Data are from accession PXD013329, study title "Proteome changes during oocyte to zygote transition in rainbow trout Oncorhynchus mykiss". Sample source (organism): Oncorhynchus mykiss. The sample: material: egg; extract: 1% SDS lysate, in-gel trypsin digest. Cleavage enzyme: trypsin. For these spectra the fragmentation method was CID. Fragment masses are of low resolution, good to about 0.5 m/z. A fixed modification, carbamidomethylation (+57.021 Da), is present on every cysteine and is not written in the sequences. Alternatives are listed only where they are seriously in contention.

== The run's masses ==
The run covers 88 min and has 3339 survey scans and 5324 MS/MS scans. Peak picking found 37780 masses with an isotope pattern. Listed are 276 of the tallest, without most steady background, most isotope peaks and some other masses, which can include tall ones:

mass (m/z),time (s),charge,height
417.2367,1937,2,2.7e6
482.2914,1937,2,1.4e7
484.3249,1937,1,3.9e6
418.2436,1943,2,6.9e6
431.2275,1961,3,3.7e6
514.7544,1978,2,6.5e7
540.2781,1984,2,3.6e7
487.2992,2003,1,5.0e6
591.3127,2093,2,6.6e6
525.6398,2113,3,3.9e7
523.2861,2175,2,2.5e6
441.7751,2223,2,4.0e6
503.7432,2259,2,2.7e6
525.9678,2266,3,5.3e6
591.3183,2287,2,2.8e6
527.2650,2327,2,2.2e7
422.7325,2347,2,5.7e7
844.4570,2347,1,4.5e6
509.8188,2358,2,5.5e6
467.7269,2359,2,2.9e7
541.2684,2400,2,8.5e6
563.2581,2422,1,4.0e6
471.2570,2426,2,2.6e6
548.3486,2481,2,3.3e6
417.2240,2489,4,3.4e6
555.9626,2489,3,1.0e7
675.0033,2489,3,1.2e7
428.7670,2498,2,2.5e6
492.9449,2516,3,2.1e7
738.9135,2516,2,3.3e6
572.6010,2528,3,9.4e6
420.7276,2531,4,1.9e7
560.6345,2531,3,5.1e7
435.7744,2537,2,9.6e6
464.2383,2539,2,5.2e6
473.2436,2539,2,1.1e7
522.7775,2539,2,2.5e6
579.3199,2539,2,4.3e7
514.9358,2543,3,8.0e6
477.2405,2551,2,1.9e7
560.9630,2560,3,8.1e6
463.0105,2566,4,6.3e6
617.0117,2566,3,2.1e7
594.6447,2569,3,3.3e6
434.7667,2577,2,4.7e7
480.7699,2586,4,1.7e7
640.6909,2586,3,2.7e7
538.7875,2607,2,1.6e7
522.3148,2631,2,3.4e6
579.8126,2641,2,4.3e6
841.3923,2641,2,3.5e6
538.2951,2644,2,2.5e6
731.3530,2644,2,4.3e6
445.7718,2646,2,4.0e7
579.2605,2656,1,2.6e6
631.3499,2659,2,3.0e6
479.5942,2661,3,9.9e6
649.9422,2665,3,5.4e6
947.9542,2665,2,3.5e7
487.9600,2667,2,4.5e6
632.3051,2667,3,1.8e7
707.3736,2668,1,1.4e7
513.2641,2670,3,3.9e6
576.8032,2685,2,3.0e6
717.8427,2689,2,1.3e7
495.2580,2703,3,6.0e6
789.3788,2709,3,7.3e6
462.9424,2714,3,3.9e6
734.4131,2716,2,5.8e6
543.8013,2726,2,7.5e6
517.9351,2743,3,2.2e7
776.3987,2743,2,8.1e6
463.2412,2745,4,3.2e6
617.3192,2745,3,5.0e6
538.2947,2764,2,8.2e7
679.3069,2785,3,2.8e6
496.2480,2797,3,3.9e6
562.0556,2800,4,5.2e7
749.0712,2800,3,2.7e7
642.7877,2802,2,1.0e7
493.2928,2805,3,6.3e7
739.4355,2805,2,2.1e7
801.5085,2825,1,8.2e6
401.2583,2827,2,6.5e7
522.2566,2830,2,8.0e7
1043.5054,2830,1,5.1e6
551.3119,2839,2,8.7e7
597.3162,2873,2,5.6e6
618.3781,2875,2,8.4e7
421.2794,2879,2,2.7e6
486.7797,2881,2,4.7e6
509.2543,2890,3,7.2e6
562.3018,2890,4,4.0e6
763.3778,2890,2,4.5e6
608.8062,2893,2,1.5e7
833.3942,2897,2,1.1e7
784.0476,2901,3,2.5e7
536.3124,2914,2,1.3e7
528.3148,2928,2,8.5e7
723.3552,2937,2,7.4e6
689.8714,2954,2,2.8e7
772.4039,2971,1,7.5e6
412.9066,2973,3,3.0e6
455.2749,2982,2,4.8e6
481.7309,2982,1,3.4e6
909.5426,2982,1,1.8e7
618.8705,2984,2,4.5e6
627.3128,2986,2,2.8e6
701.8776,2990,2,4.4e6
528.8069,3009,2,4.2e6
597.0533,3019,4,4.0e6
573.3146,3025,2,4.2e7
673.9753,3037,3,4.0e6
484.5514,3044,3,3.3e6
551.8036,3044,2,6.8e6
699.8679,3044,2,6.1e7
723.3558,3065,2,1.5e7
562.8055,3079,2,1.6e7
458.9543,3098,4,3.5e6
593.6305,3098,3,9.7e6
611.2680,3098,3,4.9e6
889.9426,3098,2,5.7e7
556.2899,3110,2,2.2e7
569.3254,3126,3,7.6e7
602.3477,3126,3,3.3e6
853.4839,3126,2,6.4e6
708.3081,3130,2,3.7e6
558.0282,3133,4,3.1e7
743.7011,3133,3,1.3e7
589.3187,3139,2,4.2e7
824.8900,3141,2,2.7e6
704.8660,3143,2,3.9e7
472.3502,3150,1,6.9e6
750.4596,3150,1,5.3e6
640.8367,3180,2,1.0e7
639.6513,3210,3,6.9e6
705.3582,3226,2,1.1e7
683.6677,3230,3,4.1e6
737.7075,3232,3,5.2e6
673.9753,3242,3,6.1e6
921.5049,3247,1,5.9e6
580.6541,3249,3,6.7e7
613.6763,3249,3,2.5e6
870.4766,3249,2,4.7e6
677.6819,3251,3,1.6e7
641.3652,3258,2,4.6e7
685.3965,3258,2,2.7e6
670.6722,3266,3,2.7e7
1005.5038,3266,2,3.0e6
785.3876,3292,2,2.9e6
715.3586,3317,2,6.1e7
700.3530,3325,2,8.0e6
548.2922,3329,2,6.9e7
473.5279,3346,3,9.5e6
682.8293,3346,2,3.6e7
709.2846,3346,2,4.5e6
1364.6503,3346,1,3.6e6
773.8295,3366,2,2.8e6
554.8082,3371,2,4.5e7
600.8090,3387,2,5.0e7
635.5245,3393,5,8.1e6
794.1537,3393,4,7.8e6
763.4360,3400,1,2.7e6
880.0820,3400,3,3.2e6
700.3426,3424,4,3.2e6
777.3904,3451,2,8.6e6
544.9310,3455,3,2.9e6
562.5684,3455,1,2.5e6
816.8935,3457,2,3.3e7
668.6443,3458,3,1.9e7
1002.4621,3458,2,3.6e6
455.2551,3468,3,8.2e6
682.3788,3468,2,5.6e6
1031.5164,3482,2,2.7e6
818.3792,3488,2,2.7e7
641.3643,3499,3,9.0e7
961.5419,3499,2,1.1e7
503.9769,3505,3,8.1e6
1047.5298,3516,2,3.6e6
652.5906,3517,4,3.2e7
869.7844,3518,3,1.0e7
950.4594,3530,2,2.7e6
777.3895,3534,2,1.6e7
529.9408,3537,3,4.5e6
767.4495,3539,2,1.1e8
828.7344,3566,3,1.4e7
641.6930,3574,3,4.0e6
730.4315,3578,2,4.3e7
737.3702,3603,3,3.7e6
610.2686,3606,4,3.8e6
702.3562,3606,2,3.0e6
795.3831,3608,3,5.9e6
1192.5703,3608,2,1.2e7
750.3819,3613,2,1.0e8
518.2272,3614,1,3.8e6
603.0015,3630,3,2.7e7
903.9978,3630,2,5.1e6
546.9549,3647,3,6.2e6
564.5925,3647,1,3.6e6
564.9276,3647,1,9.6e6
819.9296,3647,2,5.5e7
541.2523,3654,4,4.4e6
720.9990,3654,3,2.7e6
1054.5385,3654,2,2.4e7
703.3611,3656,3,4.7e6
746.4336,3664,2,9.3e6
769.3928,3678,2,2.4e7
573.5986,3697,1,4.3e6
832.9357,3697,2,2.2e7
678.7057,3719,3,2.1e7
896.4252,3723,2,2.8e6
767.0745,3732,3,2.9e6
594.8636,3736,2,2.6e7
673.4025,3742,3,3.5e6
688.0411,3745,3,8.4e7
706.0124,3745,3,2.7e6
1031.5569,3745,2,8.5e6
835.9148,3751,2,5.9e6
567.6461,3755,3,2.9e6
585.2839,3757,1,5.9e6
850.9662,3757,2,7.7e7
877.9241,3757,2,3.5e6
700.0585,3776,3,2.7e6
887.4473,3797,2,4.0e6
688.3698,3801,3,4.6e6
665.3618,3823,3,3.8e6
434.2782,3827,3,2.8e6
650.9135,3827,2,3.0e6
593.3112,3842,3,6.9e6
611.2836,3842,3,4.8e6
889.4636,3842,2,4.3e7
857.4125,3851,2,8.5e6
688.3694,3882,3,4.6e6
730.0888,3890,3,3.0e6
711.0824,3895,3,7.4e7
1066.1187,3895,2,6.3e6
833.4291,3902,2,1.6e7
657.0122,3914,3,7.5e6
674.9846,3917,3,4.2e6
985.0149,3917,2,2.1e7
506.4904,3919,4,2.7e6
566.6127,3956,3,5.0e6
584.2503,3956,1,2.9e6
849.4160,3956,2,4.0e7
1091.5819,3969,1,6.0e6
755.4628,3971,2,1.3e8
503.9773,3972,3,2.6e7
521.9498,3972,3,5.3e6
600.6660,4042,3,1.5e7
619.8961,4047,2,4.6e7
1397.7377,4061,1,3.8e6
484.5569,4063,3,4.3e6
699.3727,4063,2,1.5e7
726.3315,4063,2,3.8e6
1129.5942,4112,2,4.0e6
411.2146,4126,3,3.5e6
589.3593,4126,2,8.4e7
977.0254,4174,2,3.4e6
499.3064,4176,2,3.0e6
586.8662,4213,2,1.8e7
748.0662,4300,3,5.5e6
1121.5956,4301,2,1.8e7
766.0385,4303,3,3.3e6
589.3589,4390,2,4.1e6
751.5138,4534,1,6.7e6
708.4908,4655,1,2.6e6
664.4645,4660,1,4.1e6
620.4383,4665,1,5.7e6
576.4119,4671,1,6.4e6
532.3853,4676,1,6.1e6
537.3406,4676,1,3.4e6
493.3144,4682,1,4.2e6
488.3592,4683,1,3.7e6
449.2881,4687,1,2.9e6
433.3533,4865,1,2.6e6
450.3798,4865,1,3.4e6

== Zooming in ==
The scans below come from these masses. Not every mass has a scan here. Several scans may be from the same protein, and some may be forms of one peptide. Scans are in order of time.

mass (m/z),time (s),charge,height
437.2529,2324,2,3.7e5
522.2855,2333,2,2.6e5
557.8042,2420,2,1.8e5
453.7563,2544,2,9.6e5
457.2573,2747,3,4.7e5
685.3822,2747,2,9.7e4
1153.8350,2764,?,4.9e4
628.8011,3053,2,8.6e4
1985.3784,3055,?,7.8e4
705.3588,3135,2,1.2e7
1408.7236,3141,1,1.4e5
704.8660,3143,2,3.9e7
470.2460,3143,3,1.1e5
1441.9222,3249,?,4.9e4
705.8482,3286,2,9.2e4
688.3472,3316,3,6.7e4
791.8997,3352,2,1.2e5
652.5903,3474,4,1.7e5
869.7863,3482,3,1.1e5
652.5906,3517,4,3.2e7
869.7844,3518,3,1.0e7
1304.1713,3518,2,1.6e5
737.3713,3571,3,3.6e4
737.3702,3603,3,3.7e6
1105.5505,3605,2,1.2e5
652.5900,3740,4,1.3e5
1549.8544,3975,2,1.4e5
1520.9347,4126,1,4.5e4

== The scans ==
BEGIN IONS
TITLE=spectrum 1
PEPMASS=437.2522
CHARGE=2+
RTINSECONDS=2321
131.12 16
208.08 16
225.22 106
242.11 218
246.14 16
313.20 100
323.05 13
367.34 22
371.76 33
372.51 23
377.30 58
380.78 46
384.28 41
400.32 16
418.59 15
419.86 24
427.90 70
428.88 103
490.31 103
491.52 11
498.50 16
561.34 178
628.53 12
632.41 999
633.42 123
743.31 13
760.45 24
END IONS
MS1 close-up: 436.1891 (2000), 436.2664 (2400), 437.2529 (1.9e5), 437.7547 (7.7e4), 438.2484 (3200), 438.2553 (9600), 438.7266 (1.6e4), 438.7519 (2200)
Shortlist:
* IQAAIMAR [0.99]
Source protein: Vitellogenin (vtg1, Q92093)
Peak identities:
| m/z | ion |
|---|---|
| 632.41 | y6 |
| 242.11 | b2 |
| 561.34 | y5 |
| 633.42 | y6 13C |
| 225.22 | b2-NH3 |
| 490.31 | y4 |
| 313.20 | b3 |
| 377.30 | y3 |
| 380.78 | y7++ |
| 384.28 | b4 |
| 760.45 | y7 |
| 367.34 | b4-NH3 |
| 246.14 | y2 |

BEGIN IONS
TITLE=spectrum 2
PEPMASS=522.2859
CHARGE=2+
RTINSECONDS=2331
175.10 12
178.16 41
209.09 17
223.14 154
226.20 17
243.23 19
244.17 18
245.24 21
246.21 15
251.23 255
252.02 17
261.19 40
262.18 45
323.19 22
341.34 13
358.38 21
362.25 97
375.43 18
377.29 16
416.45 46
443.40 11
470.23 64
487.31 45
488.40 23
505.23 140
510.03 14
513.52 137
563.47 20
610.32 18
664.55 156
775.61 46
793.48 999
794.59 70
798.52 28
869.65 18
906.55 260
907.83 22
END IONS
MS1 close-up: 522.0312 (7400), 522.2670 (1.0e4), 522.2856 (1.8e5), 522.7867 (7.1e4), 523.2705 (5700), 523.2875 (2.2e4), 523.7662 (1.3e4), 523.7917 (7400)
Shortlist:
* HIETFAVAR [0.99]
Source protein: Vitellogenin (vtg1, Q92093)
Peak identities:
| m/z | ion |
|---|---|
| 793.48 | y7 |
| 906.55 | y8 |
| 251.23 | b2 |
| 664.55 | y6 |
| 223.14 | a2 |
| 513.52 | p-H2O++ |
| 362.25 | b3-H2O |
| 794.59 | y7 13C |
| 775.61 | y7-H2O |
| 416.45 | y4 |
| 798.52 | b7 |
| 563.47 | y5 |

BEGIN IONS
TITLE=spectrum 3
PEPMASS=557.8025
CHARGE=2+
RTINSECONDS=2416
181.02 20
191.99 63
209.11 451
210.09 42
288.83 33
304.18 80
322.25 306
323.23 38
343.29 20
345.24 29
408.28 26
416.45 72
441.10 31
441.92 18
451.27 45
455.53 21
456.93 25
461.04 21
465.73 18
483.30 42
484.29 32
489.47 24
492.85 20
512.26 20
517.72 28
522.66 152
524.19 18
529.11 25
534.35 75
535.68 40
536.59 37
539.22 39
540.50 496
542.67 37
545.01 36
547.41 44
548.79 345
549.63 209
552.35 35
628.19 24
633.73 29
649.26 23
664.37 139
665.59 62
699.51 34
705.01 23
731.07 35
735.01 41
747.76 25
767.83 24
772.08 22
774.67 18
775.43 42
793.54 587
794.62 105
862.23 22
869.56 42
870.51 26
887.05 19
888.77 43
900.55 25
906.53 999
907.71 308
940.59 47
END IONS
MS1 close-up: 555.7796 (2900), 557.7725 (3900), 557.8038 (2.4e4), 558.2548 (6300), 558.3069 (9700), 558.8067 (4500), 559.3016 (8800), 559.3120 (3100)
Against scan 2, the neutral mass is about 71.03 Da heavier. Recurring here: scan 2's y4, y6, y7 and y8. Shifted by that mass: that scan's b2 to 322.25 (b3 here), b7 to 869.56 (b8 here).
Shortlist:
* AHIETFAVAR [0.99]
Source protein: Vitellogenin (vtg1, Q92093)
Peak identities:
| m/z | ion |
|---|---|
| 906.53 | y8 |
| 793.54 | y7 |
| 209.11 | b2 |
| 548.79 | p-H2O++ |
| 907.71 | y8 13C |
| 322.25 | b3 |
| 522.66 | y9++ |
| 664.37 | y6 |
| 794.62 | y7 13C |
| 304.18 | b3-H2O |
| 534.35 | b5-H2O |
| 416.45 | y4 |
| 940.59 | b9 |
| 451.27 | b4 |
| 775.43 | y7-H2O |
| 869.56 | b8 |
| 552.35 | b5 |
| 699.51 | b6 |
| 345.24 | y3 |
| 870.51 | b8 13C |

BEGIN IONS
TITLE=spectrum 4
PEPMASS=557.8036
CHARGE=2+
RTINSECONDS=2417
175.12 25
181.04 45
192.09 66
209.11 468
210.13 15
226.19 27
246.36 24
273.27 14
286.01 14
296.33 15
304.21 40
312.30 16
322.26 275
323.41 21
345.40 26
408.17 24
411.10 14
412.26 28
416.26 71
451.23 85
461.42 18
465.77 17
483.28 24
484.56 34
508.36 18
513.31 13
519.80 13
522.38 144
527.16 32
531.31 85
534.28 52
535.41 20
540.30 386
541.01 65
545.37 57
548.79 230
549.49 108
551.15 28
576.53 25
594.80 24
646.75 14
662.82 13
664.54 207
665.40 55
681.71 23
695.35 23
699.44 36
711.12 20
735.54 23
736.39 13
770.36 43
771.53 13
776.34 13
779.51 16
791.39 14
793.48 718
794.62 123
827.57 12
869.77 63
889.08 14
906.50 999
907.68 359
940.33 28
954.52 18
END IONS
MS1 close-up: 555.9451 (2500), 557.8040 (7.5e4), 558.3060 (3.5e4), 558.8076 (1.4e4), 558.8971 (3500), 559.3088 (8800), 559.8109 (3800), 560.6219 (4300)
Same precursor as scan 3 and at about the same time. Recurring here: scan 3's b3, b4, b6, y4, y6, y7, y8 and y9++.
Shortlist:
* AHIETFAVAR [0.99]
Source protein: Vitellogenin (vtg1, Q92093)
Peak identities:
| m/z | ion |
|---|---|
| 906.50 | y8 |
| 793.48 | y7 |
| 209.11 | b2 |
| 907.68 | y8 13C |
| 322.26 | b3 |
| 548.79 | p-H2O++ |
| 664.54 | y6 |
| 522.38 | y9++ |
| 794.62 | y7 13C |
| 451.23 | b4 |
| 416.26 | y4 |
| 192.09 | b2-NH3 |
| 545.37 | y5-H2O |
| 665.40 | y6 13C |
| 534.28 | b5-H2O |
| 181.04 | a2 |
| 770.36 | b7 |
| 304.21 | b3-H2O |
| 699.44 | b6 |
| 175.12 | y1 |
| 535.41 | b5-H2O 13C |
| 771.53 | b7 13C |

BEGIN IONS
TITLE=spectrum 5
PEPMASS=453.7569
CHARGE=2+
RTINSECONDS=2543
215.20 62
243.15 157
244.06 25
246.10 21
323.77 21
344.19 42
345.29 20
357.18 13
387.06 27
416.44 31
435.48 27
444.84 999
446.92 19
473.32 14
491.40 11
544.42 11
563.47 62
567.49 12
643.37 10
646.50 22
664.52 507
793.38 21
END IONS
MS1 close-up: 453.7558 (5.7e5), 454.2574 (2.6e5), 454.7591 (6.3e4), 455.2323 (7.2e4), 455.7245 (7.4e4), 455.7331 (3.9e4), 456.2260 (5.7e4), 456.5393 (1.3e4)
Compared with scan 2, this peptide measures about 137.06 Da lighter. Shared peaks include scan 2's y4, y5, y6 and y7.
Shortlist:
* IETFAVAR [0.99]
Source protein: Vitellogenin (vtg1, Q92093)
Peak identities:
| m/z | ion |
|---|---|
| 444.84 | p-H2O++ |
| 664.52 | y6 |
| 243.15 | b2 |
| 563.47 | y5 |
| 215.20 | a2 |
| 344.19 | b3 |
| 416.44 | y4 |
| 646.50 | y6-H2O |
| 246.10 | y2 |
| 793.38 | y7 |
| 323.77 | y6-H2O++ |
| 473.32 | b4-H2O |
| 544.42 | b5-H2O |
| 491.40 | b4 |
| 643.37 | b6-H2O |

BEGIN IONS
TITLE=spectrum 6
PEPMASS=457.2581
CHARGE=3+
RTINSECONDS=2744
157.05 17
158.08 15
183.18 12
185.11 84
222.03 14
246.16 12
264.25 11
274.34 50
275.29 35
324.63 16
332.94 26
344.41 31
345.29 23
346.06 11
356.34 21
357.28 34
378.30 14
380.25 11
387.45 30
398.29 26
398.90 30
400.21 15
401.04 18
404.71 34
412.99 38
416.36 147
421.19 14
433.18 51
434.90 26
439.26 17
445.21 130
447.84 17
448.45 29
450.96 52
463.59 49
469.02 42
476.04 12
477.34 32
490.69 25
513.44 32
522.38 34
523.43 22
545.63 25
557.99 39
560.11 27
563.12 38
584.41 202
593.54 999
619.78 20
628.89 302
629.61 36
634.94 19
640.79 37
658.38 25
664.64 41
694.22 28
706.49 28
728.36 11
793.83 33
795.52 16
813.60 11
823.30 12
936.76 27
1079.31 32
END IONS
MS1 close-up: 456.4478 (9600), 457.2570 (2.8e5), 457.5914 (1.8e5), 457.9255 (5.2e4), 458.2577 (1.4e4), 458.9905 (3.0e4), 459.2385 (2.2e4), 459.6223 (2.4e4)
Relative to scan 4, this peptide measures about 255.16 Da heavier. Shared peaks include scan 4's y4, y6 and y9++. Shifted by that mass: that scan's b4 to 706.49 (b7 here).
Shortlist:
* IAAAHIETFAVAR [0.99]
Source protein: Vitellogenin (vtg1, Q92093)
Peak identities:
| m/z | ion |
|---|---|
| 593.54 | y11++ |
| 628.89 | y12++ |
| 584.41 | y11-H2O++ |
| 416.36 | y4 |
| 445.21 | y8-H2O++ or y8-NH3++ |
| 185.11 | b2 |
| 664.64 | y6 |
| 557.99 | y10++ |
| 522.38 | y9++ |
| 706.49 | b7 |
| 332.94 | y6++ |
| 398.29 | y4-H2O |

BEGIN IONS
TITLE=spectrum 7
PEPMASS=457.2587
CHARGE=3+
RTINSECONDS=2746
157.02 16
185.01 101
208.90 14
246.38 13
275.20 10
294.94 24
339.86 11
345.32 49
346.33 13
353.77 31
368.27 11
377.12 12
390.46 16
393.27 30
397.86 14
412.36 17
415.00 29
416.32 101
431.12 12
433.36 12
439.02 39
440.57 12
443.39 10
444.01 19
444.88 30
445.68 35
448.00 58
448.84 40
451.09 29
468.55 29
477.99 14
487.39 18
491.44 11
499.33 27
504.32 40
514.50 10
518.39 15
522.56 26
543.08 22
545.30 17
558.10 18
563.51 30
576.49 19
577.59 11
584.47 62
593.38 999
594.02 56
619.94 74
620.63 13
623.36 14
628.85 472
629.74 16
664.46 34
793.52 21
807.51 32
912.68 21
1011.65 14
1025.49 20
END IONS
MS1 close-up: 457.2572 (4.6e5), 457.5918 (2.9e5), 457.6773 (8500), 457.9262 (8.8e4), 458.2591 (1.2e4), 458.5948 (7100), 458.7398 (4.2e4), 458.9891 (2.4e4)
Same precursor as scan 6 and at about the same time. Shared peaks include scan 6's b2, y4, y6, y9++, y11++ and y12++.
Shortlist:
* IAAAHIETFAVAR [0.99]
Source protein: Vitellogenin (vtg1, Q92093)
Peak identities:
| m/z | ion |
|---|---|
| 593.38 | y11++ |
| 628.85 | y12++ |
| 185.01 | b2 |
| 416.32 | y4 |
| 619.94 | y12-H2O++ |
| 584.47 | y11-H2O++ |
| 345.32 | y3 |
| 504.32 | b10-H2O++ |
| 664.46 | y6 |
| 807.51 | b8 |
| 353.77 | b7++ |
| 444.88 | y8-H2O++ |
| 522.56 | y9++ |
| 793.52 | y7 |

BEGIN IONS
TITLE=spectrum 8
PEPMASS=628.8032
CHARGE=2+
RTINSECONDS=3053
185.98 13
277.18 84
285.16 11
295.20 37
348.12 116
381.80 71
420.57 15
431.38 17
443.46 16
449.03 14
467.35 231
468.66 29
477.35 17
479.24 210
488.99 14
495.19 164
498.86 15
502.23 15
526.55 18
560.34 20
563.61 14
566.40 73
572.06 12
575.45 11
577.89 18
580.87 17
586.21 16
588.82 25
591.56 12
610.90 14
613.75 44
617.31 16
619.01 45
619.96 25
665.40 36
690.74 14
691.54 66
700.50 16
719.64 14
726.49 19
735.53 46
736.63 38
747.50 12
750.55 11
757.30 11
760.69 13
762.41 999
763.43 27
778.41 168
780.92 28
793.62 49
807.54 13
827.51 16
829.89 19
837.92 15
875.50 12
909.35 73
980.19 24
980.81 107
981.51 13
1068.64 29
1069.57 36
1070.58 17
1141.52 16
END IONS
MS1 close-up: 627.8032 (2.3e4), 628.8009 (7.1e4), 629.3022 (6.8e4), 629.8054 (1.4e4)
Shortlist:
* FEAFPVSPPEH [0.99]
Source protein: Vitellogenin (vtg1, Q92093)
Peak identities:
| m/z | ion |
|---|---|
| 762.41 | y7 |
| 467.35 | a4 |
| 479.24 | y4 |
| 778.41 | b7 |
| 495.19 | b4 |
| 348.12 | b3 |
| 980.81 | y9 |
| 277.18 | b2 |
| 909.35 | y8 |
| 566.40 | y5 |
| 381.80 | y7++ |
| 691.54 | b6 |
| 665.40 | y6 |
| 763.43 | y7 13C |

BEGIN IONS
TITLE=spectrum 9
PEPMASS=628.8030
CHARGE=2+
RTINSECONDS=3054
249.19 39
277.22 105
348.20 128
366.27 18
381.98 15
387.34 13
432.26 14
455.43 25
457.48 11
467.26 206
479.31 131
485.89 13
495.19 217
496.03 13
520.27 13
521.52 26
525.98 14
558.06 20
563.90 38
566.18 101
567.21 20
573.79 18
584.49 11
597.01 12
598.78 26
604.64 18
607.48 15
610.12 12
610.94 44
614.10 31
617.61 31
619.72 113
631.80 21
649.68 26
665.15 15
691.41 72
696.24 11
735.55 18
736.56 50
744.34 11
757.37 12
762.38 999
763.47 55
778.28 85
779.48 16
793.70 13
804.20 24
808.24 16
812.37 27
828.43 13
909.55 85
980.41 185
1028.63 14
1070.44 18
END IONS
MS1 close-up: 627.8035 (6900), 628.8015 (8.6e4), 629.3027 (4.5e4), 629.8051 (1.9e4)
The same precursor as scan 8 and at about the same time. The peaks in common include that scan's b4, b6, b7, y4, y5, y7, y8 and y9.
Shortlist:
* FEAFPVSPPEH [0.99]
Source protein: Vitellogenin (vtg1, Q92093)
Peak identities:
| m/z | ion |
|---|---|
| 762.38 | y7 |
| 495.19 | b4 |
| 467.26 | a4 |
| 980.41 | y9 |
| 479.31 | y4 |
| 348.20 | b3 |
| 619.72 | p-H2O++ |
| 277.22 | b2 |
| 566.18 | y5 |
| 778.28 | b7 |
| 909.55 | y8 |
| 691.41 | b6 |
| 763.47 | y7 13C |
| 249.19 | a2 |
| 455.43 | y8++ |
| 567.21 | y5 13C |
| 496.03 | b4 13C |

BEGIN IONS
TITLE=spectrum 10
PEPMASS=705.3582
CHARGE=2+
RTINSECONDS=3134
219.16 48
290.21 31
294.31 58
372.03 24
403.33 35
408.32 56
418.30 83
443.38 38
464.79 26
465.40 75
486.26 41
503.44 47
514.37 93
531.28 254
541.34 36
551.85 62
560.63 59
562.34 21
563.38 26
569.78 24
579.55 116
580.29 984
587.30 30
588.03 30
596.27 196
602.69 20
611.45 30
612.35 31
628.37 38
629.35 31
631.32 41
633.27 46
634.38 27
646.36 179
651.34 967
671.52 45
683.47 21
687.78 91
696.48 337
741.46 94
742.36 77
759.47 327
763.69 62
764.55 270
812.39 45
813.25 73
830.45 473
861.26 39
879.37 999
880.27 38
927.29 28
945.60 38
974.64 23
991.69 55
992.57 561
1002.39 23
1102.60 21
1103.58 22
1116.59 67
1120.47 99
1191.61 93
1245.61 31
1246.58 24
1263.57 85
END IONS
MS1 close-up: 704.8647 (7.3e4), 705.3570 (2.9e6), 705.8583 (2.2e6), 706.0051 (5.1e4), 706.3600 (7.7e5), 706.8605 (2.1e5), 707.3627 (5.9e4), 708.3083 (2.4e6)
Shortlist:
* FAAQLDIAN(deam)GNFK [0.99]
Source protein: Vitellogenin (vtg1, Q92093)
Peak identities:
| m/z | ion |
|---|---|
| 879.37 | y8 |
| 580.29 | y5 |
| 651.34 | y6 |
| 992.57 | y9 |
| 830.45 | b8 |
| 696.48 | p-H2O++ |
| 759.47 | b7 |
| 764.55 | y7 |
| 531.28 | b5 |
| 596.27 | y11++ |
| 646.36 | b6 |
| 1120.47 | y10 |
| 741.46 | b7-H2O |
| 514.37 | b5-NH3 |
| 1191.61 | y11 |
| 1263.57 | b12 |
| 418.30 | b4 |
| 465.40 | y4 |
| 1116.59 | b11 |
| 294.31 | y2 |
| 408.32 | y3 |
| 219.16 | b2 |
| 812.39 | b8-H2O |
| 628.37 | b6-H2O |
| 945.60 | b9 |
| 880.27 | y8 13C |
| 290.21 | b3 |
| 1002.39 | b10 |
| 1103.58 | y10-NH3 |
| 1102.60 | y10-H2O |
| 562.34 | y5-H2O |

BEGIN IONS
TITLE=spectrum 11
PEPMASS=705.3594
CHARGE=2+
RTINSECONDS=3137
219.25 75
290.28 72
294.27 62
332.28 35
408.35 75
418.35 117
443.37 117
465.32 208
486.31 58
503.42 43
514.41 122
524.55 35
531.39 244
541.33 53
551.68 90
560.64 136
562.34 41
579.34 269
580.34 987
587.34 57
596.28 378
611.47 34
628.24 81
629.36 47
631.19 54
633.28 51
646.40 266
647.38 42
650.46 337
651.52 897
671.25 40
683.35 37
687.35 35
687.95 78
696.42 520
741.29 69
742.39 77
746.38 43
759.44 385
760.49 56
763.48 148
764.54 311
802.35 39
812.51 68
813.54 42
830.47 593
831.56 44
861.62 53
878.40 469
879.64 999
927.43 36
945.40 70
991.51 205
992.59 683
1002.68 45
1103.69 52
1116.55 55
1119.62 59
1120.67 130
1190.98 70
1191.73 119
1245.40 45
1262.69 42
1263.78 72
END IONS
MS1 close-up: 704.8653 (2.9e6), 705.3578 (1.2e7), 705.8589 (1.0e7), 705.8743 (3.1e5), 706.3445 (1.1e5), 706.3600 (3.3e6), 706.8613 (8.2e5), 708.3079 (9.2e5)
Same precursor as scan 10 and at about the same time. Shared peaks include that scan's y5, y6, y7, y8, y9, y10, y11 and y11++.
Shortlist:
* FAAQLDIAN(deam)GNFK [0.99]
Source protein: Vitellogenin (vtg1, Q92093)
Peak identities:
| m/z | ion |
|---|---|
| 879.64 | y8 |
| 580.34 | y5 |
| 651.52 | y6 |
| 992.59 | y9 |
| 830.47 | b8 |
| 696.42 | p-H2O++ |
| 759.44 | b7 |
| 596.28 | y11++ |
| 764.54 | y7 |
| 646.40 | b6 |
| 531.39 | b5 |
| 465.32 | y4 |
| 1120.67 | y10 |
| 514.41 | b5-NH3 |
| 1191.73 | y11 |
| 418.35 | b4 |
| 742.39 | b7-NH3 |
| 408.35 | y3 |
| 219.25 | b2 |
| 290.28 | b3 |
| 1263.78 | b12 |
| 812.51 | b8-H2O |
| 294.27 | y2 |
| 760.49 | b7 13C |
| 1116.55 | b11 |
| 861.62 | y8-H2O |
| 1103.69 | y10-NH3 |
| 1002.68 | b10 |
| 831.56 | b8 13C |
| 503.42 | a5 |
| 647.38 | b6 13C |
| 1262.69 | y12 |
| 562.34 | y5-H2O |

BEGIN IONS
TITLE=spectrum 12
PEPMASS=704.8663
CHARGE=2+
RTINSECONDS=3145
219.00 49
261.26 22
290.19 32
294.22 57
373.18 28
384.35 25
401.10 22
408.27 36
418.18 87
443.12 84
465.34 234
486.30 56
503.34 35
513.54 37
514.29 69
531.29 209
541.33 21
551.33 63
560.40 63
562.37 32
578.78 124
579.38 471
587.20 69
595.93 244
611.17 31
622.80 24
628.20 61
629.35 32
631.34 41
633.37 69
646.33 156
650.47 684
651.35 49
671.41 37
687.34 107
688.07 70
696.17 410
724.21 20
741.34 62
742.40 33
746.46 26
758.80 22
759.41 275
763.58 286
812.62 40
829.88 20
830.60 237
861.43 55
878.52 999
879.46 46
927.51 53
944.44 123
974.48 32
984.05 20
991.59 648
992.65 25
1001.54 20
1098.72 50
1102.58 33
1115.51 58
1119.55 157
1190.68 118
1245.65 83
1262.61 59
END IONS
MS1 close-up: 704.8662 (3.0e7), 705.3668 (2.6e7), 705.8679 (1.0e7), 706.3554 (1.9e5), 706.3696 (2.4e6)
Against scan 10, this peptide measures about 0.98 Da lighter. Shared peaks include scan 10's b5, b6, b7, b8, y2, y3, y4 and y11++.
Shortlist:
* FAAQLDIANGNFK [0.99]
Source protein: Vitellogenin (vtg1, Q92093)
Peak identities:
| m/z | ion |
|---|---|
| 878.52 | y8 |
| 650.47 | y6 |
| 991.59 | y9 |
| 579.38 | y5 |
| 696.17 | p-H2O++ |
| 763.58 | y7 |
| 759.41 | b7 |
| 595.93 | y11++ |
| 830.60 | b8 |
| 465.34 | y4 |
| 531.29 | b5 |
| 1119.55 | y10 |
| 646.33 | b6 |
| 944.44 | b9 |
| 1190.68 | y11 |
| 418.18 | b4 |
| 1245.65 | b12-NH3 |
| 514.29 | b5-NH3 |
| 633.37 | y6-NH3 |
| 560.40 | y10++ |
| 741.34 | b7-H2O |
| 1262.61 | b12 |
| 1115.51 | b11 |
| 294.22 | y2 |
| 861.43 | y8-NH3 |
| 927.51 | b9-NH3 |
| 1098.72 | b11-NH3 |
| 219.00 | b2 |
| 651.35 | y6 13C |
| 879.46 | y8 13C |
| 812.62 | b8-H2O |
| 513.54 | b5-H2O |
| 408.27 | y3 |
| 503.34 | a5 |
| 1102.58 | y10-NH3 |
| 562.37 | y5-NH3 |
| 290.19 | b3 |
| 974.48 | y9-NH3 |
| 746.46 | y7-NH3 |
| 992.65 | y9 13C |
| 1001.54 | b10 |

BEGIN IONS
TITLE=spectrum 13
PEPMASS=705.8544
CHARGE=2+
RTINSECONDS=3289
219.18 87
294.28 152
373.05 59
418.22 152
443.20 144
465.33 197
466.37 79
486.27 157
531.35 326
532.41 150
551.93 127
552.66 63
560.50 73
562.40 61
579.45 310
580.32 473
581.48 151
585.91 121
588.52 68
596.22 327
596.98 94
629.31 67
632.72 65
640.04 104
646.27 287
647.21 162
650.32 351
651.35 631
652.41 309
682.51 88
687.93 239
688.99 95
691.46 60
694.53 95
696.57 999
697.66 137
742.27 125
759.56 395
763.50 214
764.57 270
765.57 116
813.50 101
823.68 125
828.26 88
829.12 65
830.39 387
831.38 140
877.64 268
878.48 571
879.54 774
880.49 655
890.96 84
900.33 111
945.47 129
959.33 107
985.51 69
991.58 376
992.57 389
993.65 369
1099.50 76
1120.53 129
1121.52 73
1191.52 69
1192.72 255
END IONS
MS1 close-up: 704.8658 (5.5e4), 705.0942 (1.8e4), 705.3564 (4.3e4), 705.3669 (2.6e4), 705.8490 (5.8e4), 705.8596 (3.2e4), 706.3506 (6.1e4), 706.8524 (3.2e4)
Shortlist:
* FAAQLDIAN(deam)GNFK isolated at M+1 [0.90]
Source protein: Vitellogenin (vtg1, Q92093)
Peak identities:
| m/z | ion |
|---|---|
| 696.57 | p-H2O++ |
| 879.54 | y8 |
| 651.35 | y6 |
| 580.32 | y5 |
| 759.56 | b7 |
| 992.57 | y9 |
| 830.39 | b8 |
| 596.22 | y11++ |
| 531.35 | b5 |
| 652.41 | y6 13C |
| 646.27 | b6 |
| 764.57 | y7 |
| 465.33 | y4 |
| 418.22 | b4 |
| 294.28 | y2 |
| 581.48 | y5 13C |
| 532.41 | b5 13C |
| 831.38 | b8 13C |
| 1120.53 | y10 |
| 945.47 | b9 |
| 765.57 | y7 13C |
| 813.50 | b8-NH3 |
| 219.18 | b2 |
| 466.37 | y4 13C |
| 1099.50 | b11-NH3 |
| 1121.52 | y10 13C |
| 1191.52 | y11 |
| 985.51 | b10-NH3 |
| 629.31 | b6-NH3 |
| 562.40 | y5-H2O |

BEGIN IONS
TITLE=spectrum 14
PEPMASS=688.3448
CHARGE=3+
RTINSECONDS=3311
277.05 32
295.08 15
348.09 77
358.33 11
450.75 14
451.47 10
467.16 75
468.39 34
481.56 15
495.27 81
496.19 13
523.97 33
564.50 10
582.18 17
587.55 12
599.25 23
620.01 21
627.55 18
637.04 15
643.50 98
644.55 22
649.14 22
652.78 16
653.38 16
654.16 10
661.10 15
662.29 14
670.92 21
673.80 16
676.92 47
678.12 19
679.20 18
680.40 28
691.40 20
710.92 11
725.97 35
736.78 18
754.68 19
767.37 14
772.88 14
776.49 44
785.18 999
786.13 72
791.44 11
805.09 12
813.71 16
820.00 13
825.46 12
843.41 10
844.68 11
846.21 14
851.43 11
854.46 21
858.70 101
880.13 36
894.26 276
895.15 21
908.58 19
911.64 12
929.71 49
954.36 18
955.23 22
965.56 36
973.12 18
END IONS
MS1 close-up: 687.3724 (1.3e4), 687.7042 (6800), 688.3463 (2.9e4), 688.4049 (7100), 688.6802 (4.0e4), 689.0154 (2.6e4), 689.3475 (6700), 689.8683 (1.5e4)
Against scan 8, this peptide measures about 806.42 Da heavier. Shared peaks include that scan's b2, b3, b4 and b6. Moved by the same mass, divided by the ion's charge: scan 8's y7++ to 785.18 (y15++ here).
Shortlist:
* FEAFPVSPPEHIAAAHIET [0.99]
Source protein: Vitellogenin (vtg1, Q92093)
Peak identities:
| m/z | ion |
|---|---|
| 785.18 | y15++ |
| 894.26 | y17++ |
| 858.70 | y16++ |
| 643.50 | y12++ |
| 495.27 | b4 |
| 348.09 | b3 |
| 467.16 | a4 |
| 277.05 | b2 |
| 620.01 | b11++ |
| 691.40 | b6 |
| 496.19 | b4 13C |

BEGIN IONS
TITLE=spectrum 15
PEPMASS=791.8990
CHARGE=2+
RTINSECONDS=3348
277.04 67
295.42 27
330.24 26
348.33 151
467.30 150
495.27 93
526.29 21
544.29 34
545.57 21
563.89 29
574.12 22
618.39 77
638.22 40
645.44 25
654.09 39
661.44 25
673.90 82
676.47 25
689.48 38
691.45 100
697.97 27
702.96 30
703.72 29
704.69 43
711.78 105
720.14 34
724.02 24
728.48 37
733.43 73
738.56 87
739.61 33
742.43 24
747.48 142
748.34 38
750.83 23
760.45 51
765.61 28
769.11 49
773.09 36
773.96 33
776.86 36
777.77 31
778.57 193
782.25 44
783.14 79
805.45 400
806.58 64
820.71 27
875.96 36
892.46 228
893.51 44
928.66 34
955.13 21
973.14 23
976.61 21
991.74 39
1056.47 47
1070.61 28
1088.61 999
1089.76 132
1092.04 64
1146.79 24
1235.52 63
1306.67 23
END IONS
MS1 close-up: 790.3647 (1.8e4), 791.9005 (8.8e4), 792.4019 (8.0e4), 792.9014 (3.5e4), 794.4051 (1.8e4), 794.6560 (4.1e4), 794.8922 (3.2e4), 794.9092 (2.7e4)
Compared with scan 8, the neutral mass is about 326.19 Da heavier. Recurring here: that scan's b2, b3, b4, b6 and b7. Shifted by that mass: scan 8's y4 to 805.45 (y8 here), y5 to 892.46 (y9 here), y7 to 1088.61 (y11 here), y9 to 1306.67 (y13 here).
Shortlist:
* FEAFPVSPPEHIAAA [0.99]
Source protein: Vitellogenin (vtg1, Q92093)
Peak identities:
| m/z | ion |
|---|---|
| 1088.61 | y11 |
| 805.45 | y8 |
| 892.46 | y9 |
| 778.57 | b7 |
| 348.33 | b3 |
| 467.30 | a4 |
| 747.48 | b14++ |
| 1089.76 | y11 13C |
| 711.78 | b13++ |
| 691.45 | b6 |
| 495.27 | b4 |
| 738.56 | b14-H2O++ |
| 618.39 | y12++ |
| 277.04 | b2 |
| 806.58 | y8 13C |
| 760.45 | b7-H2O |
| 893.51 | y9 13C |
| 1070.61 | y11-H2O |
| 330.24 | b3-H2O |
| 1306.67 | y13 |

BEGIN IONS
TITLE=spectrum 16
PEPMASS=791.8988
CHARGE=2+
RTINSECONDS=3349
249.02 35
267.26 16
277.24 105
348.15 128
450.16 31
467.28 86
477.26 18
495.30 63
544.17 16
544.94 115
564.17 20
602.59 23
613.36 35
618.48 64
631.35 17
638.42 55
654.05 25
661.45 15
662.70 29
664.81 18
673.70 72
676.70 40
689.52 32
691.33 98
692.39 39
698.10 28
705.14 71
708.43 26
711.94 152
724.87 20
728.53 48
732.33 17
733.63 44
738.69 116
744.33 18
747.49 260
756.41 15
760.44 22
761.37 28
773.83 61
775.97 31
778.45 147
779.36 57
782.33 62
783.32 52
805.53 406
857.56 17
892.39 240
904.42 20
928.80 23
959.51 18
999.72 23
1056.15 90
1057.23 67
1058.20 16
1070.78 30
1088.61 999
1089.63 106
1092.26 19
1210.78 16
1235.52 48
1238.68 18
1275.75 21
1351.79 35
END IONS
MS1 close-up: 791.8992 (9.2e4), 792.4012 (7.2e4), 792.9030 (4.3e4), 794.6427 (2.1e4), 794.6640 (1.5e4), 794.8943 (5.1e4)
The same precursor as scan 15 and at about the same time. Shared peaks include that scan's b6, b7, b13++, b14++, y8, y9, y11 and y12++.
Shortlist:
* FEAFPVSPPEHIAAA [0.99]
Source protein: Vitellogenin (vtg1, Q92093)
Peak identities:
| m/z | ion |
|---|---|
| 1088.61 | y11 |
| 805.53 | y8 |
| 747.49 | b14++ |
| 892.39 | y9 |
| 711.94 | b13++ |
| 778.45 | b7 |
| 348.15 | b3 |
| 544.94 | y11++ |
| 1089.63 | y11 13C |
| 277.24 | b2 |
| 691.33 | b6 |
| 467.28 | a4 |
| 618.48 | y12++ |
| 495.30 | b4 |
| 779.36 | b7 13C |
| 692.39 | b6 13C |
| 1351.79 | b12 |
| 761.37 | b7-NH3 |
| 708.43 | y7 |
| 654.05 | y13++ |
| 760.44 | b7-H2O |
| 477.26 | b4-H2O |
| 1238.68 | b11 |

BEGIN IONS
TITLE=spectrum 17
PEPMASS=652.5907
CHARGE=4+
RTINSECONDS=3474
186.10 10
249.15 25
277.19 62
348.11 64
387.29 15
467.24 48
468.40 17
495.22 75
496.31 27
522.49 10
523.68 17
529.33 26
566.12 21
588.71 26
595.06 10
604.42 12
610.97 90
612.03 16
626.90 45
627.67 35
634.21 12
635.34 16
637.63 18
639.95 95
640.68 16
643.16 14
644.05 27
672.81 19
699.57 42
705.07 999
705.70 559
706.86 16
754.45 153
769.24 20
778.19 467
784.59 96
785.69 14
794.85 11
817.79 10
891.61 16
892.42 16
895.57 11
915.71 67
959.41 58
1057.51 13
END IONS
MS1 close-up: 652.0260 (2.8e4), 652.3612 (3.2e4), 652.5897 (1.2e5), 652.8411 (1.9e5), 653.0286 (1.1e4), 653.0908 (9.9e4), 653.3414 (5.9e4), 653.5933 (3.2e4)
Compared with scan 14, the neutral mass is about 544.32 Da heavier. Recurring here: scan 14's b2, b3 and b4. Shifted by that mass, divided by the ion's charge: scan 14's y12++ to 915.71 (y17++ here).
Shortlist:
* FEAFPVSPPEHIAAAHIETFAVAR [0.90]
Source protein: Vitellogenin (vtg1, Q92093)
Peak identities:
| m/z | ion |
|---|---|
| 705.07 | y20+++ |
| 778.19 | b7 or y22+++ |
| 639.95 | y18+++ |
| 610.97 | y17+++ or b11-H2O++ |
| 495.22 | b4 |
| 915.71 | y17++ |
| 348.11 | b3 |
| 277.19 | b2 |
| 959.41 | y18++ |
| 467.24 | a4 |
| 496.31 | b4 13C |
| 249.15 | a2 |

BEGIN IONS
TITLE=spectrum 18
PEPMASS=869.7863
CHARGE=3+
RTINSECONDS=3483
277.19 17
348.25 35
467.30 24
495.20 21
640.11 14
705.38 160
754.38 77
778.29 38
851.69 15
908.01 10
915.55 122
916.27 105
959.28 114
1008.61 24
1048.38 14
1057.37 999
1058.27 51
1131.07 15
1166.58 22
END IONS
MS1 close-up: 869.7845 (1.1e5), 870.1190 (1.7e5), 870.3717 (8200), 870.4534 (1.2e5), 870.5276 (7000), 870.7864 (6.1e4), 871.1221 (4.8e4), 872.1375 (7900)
Same neutral mass as scan 17, at another charge and at about the same time. Shared peaks include scan 17's b2, b3, b4, y17++, y18++ and y20+++.
Shortlist:
* FEAFPVSPPEHIAAAHIETFAVAR [0.90]
Source protein: Vitellogenin (vtg1, Q92093)
Peak identities:
| m/z | ion |
|---|---|
| 1057.37 | y20++ |
| 705.38 | y20+++ |
| 915.55 | y17++ |
| 959.28 | y18++ |
| 778.29 | b7 |
| 348.25 | b3 |
| 467.30 | a4 |
| 1008.61 | y19++ |
| 1166.58 | y22++ |
| 495.20 | b4 |
| 277.19 | b2 |

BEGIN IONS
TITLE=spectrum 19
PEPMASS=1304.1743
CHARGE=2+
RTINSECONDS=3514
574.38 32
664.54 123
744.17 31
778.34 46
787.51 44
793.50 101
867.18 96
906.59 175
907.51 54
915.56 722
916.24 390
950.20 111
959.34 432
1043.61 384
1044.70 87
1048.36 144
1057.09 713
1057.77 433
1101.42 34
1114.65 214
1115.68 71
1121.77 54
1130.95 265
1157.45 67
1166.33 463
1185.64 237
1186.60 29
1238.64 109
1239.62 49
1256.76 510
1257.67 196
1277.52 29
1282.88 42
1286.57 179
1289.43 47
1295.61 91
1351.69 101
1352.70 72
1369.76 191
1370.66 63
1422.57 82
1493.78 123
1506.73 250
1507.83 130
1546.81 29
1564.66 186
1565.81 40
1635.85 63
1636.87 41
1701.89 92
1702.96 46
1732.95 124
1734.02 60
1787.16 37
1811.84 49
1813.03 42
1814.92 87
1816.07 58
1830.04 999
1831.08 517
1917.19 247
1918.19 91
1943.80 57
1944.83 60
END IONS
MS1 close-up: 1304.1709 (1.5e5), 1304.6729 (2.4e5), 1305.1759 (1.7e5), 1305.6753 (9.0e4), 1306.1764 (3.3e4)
The same neutral mass as scan 18, in a different charge state. Recurring here: scan 18's b7, y17++, y18++, y20++ and y22++.
Shortlist:
* FEAFPVSPPEHIAAAHIETFAVAR [0.99]
Source protein: Vitellogenin (vtg1, Q92093)
Peak identities:
| m/z | ion |
|---|---|
| 1830.04 | y17 |
| 915.56 | y17++ |
| 1057.09 | y20++ |
| 1831.08 | y17 13C |
| 1256.76 | y12 |
| 1166.33 | y22++ |
| 959.34 | y18++ |
| 1043.61 | y9 |
| 1130.95 | y21++ |
| 1506.73 | y14 |
| 1917.19 | y18 |
| 1185.64 | y11 |
| 1114.65 | y10 |
| 1257.67 | y12 13C |
| 1369.76 | y13 |
| 906.59 | y8 |
| 1507.83 | y14 13C |
| 1732.95 | y16 |
| 664.54 | y6 |
| 1493.78 | b14 |
| 950.20 | y18-H2O++ |
| 1238.64 | b11 |
| 1351.69 | b12 |
| 793.50 | y7 |
| 867.18 | y16++ |
| 1701.89 | b16 |
| 1918.19 | y18 13C |
| 1044.70 | y9 13C |
| 1814.92 | b17 |
| 1115.68 | y10 13C |
| 1370.66 | y13 13C |
| 1635.85 | y15 |
| 1734.02 | y16 13C |
| 1816.07 | b17 13C |
| 1121.77 | y21-H2O++ |
| 907.51 | y8 13C |
| 778.34 | b7 |
| 1702.96 | b16 13C |
| 1636.87 | y15 13C |
| 1101.42 | b10 |
| 574.38 | b5-H2O |
| 1186.60 | y11 13C |
| 1546.81 | b15-H2O |

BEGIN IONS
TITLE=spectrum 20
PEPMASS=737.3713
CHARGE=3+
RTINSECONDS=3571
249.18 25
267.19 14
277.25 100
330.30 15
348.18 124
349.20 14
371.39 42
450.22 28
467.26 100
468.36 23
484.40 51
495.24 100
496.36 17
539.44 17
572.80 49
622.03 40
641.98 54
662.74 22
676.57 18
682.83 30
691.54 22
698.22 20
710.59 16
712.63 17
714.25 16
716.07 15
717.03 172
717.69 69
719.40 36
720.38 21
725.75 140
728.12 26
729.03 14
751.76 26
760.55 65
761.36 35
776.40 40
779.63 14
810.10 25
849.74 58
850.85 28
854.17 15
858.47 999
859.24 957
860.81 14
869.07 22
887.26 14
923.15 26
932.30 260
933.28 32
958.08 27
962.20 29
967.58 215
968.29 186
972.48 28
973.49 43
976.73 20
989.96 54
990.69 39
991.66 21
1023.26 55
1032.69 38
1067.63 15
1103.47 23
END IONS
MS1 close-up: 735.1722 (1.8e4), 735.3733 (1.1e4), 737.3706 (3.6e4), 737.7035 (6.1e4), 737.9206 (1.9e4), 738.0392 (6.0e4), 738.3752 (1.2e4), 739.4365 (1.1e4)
Against scan 14, this peptide measures about 147.08 Da heavier. The peaks in common include scan 14's b2, b3, b4 and b6. Moved by the same mass, divided by the ion's charge: scan 14's y12++ to 717.03 (y13++ here), y15++ to 858.47 (y16++ here), y16++ to 932.30 (y17++ here), y17++ to 967.58 (y18++ here).
Shortlist:
* FEAFPVSPPEHIAAAHIETF [0.99]
Source protein: Vitellogenin (vtg1, Q92093)
Peak identities:
| m/z | ion |
|---|---|
| 858.47 | y16++ |
| 932.30 | y17++ |
| 967.58 | y18++ |
| 717.03 | y13++ |
| 348.18 | b3 |
| 495.24 | b4 |
| 277.25 | b2 |
| 467.26 | a4 |
| 810.10 | y15++ |
| 691.54 | b6 |
| 496.36 | b4 13C |

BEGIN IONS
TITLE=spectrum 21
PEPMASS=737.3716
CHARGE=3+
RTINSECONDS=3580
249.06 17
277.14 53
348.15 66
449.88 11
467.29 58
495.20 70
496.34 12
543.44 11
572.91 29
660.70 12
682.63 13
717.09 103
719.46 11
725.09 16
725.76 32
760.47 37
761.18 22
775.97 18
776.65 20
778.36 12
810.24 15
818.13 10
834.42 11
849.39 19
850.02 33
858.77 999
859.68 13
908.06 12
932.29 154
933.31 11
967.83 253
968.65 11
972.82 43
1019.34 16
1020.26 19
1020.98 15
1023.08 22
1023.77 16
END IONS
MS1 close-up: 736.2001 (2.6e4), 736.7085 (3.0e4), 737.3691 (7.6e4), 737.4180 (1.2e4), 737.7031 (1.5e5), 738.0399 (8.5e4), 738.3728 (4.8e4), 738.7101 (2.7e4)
The same precursor as scan 20 and at about the same time. Recurring here: that scan's b2, b3, b4, y13++, y16++, y17++ and y18++.
Shortlist:
* FEAFPVSPPEHIAAAHIETF [0.99]
Source protein: Vitellogenin (vtg1, Q92093)
Peak identities:
| m/z | ion |
|---|---|
| 858.77 | y16++ |
| 967.83 | y18++ |
| 932.29 | y17++ |
| 717.09 | y13++ |
| 495.20 | b4 |
| 348.15 | b3 |
| 467.29 | a4 |
| 277.14 | b2 |
| 572.91 | y16+++ |
| 496.34 | b4 13C |

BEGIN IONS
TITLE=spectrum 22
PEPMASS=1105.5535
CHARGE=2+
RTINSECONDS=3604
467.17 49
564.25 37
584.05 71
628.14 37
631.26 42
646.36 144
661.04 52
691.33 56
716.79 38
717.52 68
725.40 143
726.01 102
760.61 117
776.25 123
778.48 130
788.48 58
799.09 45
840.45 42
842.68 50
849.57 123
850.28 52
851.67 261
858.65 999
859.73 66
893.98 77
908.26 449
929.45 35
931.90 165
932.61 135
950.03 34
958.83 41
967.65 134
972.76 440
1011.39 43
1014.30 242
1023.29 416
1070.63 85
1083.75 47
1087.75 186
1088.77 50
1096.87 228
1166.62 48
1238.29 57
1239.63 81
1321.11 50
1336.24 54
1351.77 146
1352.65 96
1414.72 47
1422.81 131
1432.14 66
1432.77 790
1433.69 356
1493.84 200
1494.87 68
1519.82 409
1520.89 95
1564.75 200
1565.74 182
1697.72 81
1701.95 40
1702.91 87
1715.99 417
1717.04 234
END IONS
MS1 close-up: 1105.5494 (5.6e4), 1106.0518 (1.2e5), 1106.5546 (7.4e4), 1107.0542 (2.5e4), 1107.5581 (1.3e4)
The same neutral mass as scan 20, in a different charge state. The peaks in common include that scan's b6, y16++ and y18++.
Shortlist:
* FEAFPVSPPEHIAAAHIETF [0.99]
Source protein: Vitellogenin (vtg1, Q92093)
Peak identities:
| m/z | ion |
|---|---|
| 858.65 | y16++ |
| 1432.77 | y13 |
| 908.26 | b17++ |
| 1715.99 | y16 |
| 1023.29 | b19++ or y19-H2O++ |
| 1519.82 | y14 |
| 1433.69 | y13 13C |
| 851.67 | b16++ |
| 1717.04 | y16 13C |
| 1096.87 | p-H2O++ |
| 1564.75 | b15 |
| 1493.84 | b14 |
| 1565.74 | b15 13C |
| 1351.77 | b12 |
| 646.36 | y5 |
| 967.65 | y18++ |
| 1422.81 | b13 |
| 778.48 | b7 |
| 849.57 | y16-H2O++ |
| 760.61 | y14++ |
| 1352.65 | b12 13C |
| 1520.89 | y14 13C |
| 1494.87 | b14 13C |
| 717.52 | y6 |
| 788.48 | y7 |
| 691.33 | b6 |
| 1414.72 | y13-H2O |
| 1083.75 | b10-H2O |
| 1701.95 | b16 |
| 564.25 | a5 |

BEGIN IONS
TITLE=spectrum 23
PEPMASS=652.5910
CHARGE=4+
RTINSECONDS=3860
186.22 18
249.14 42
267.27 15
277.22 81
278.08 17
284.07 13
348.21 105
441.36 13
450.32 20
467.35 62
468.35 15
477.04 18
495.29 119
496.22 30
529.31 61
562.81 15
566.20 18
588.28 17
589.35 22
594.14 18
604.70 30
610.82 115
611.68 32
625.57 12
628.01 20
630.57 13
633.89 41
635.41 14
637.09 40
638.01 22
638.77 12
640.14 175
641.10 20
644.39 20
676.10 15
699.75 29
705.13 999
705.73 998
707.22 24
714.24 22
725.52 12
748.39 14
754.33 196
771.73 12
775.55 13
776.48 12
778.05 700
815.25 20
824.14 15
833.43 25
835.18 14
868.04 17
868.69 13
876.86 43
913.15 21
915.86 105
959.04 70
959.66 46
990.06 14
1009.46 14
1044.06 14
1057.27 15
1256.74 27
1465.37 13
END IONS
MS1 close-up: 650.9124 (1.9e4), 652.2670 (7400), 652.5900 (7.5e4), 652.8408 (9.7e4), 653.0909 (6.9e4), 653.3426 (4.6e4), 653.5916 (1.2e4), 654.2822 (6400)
Same neutral mass as scan 19, in a different charge state, but 6 min later. Shared peaks include scan 19's y12, y17++ and y18++.
Shortlist:
* FEAFPVSPPEHIAAAHIETFAVAR [0.90]
Source protein: Vitellogenin (vtg1, Q92093)
Peak identities:
| m/z | ion |
|---|---|
| 705.13 | y20+++ |
| 778.05 | y22+++ |
| 754.33 | y21+++ or y14++ |
| 640.14 | y18+++ |
| 495.29 | b4 |
| 610.82 | y17+++ or b11-H2O++ |
| 348.21 | b3 |
| 915.86 | y17++ |
| 277.22 | b2 |
| 959.04 | y18++ |
| 467.35 | a4 |
| 249.14 | a2 |
| 496.22 | b4 13C |
| 1256.74 | y12 |

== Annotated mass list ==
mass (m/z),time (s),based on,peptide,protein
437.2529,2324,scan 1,IQAAIMAR,vtg1
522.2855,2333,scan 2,HIETFAVAR,vtg1
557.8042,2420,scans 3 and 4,AHIETFAVAR,vtg1
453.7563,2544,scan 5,IETFAVAR,vtg1
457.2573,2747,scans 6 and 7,IAAAHIETFAVAR,vtg1
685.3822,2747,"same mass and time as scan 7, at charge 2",IAAAHIETFAVAR,vtg1
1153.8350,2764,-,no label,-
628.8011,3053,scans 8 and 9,FEAFPVSPPEH,vtg1
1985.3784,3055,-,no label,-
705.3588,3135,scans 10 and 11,FAAQLDIAN(deam)GNFK,vtg1
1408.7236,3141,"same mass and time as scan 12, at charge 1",FAAQLDIANGNFK,vtg1
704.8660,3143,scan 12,FAAQLDIANGNFK,vtg1
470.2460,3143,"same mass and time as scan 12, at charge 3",FAAQLDIANGNFK,vtg1
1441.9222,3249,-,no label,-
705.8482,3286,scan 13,FAAQLDIAN(deam)GNFK isolated at M+1,vtg1
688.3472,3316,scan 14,FEAFPVSPPEHIAAAHIET,vtg1
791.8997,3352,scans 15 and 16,FEAFPVSPPEHIAAA,vtg1
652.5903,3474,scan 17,FEAFPVSPPEHIAAAHIETFAVAR,vtg1
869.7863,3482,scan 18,FEAFPVSPPEHIAAAHIETFAVAR,vtg1
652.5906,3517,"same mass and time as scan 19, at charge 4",FEAFPVSPPEHIAAAHIETFAVAR,vtg1
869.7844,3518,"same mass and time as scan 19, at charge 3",FEAFPVSPPEHIAAAHIETFAVAR,vtg1
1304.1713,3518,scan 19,FEAFPVSPPEHIAAAHIETFAVAR,vtg1
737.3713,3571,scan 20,FEAFPVSPPEHIAAAHIETF,vtg1
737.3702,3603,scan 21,FEAFPVSPPEHIAAAHIETF,vtg1
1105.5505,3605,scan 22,FEAFPVSPPEHIAAAHIETF,vtg1
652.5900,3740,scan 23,FEAFPVSPPEHIAAAHIETFAVAR,vtg1
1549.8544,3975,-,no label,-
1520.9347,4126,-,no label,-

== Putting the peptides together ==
- Scans 1, 2, 3, 4, 5, 6, 7, 8, 9, 10, 11, 12, 13, 14, 15, 16, 17, 18, 19, 20, 21, 22 and 23: 11 peptides of Vitellogenin (vtg1, Q92093). These scans cover residues 863-870 and 881-917 of its 1659 residues.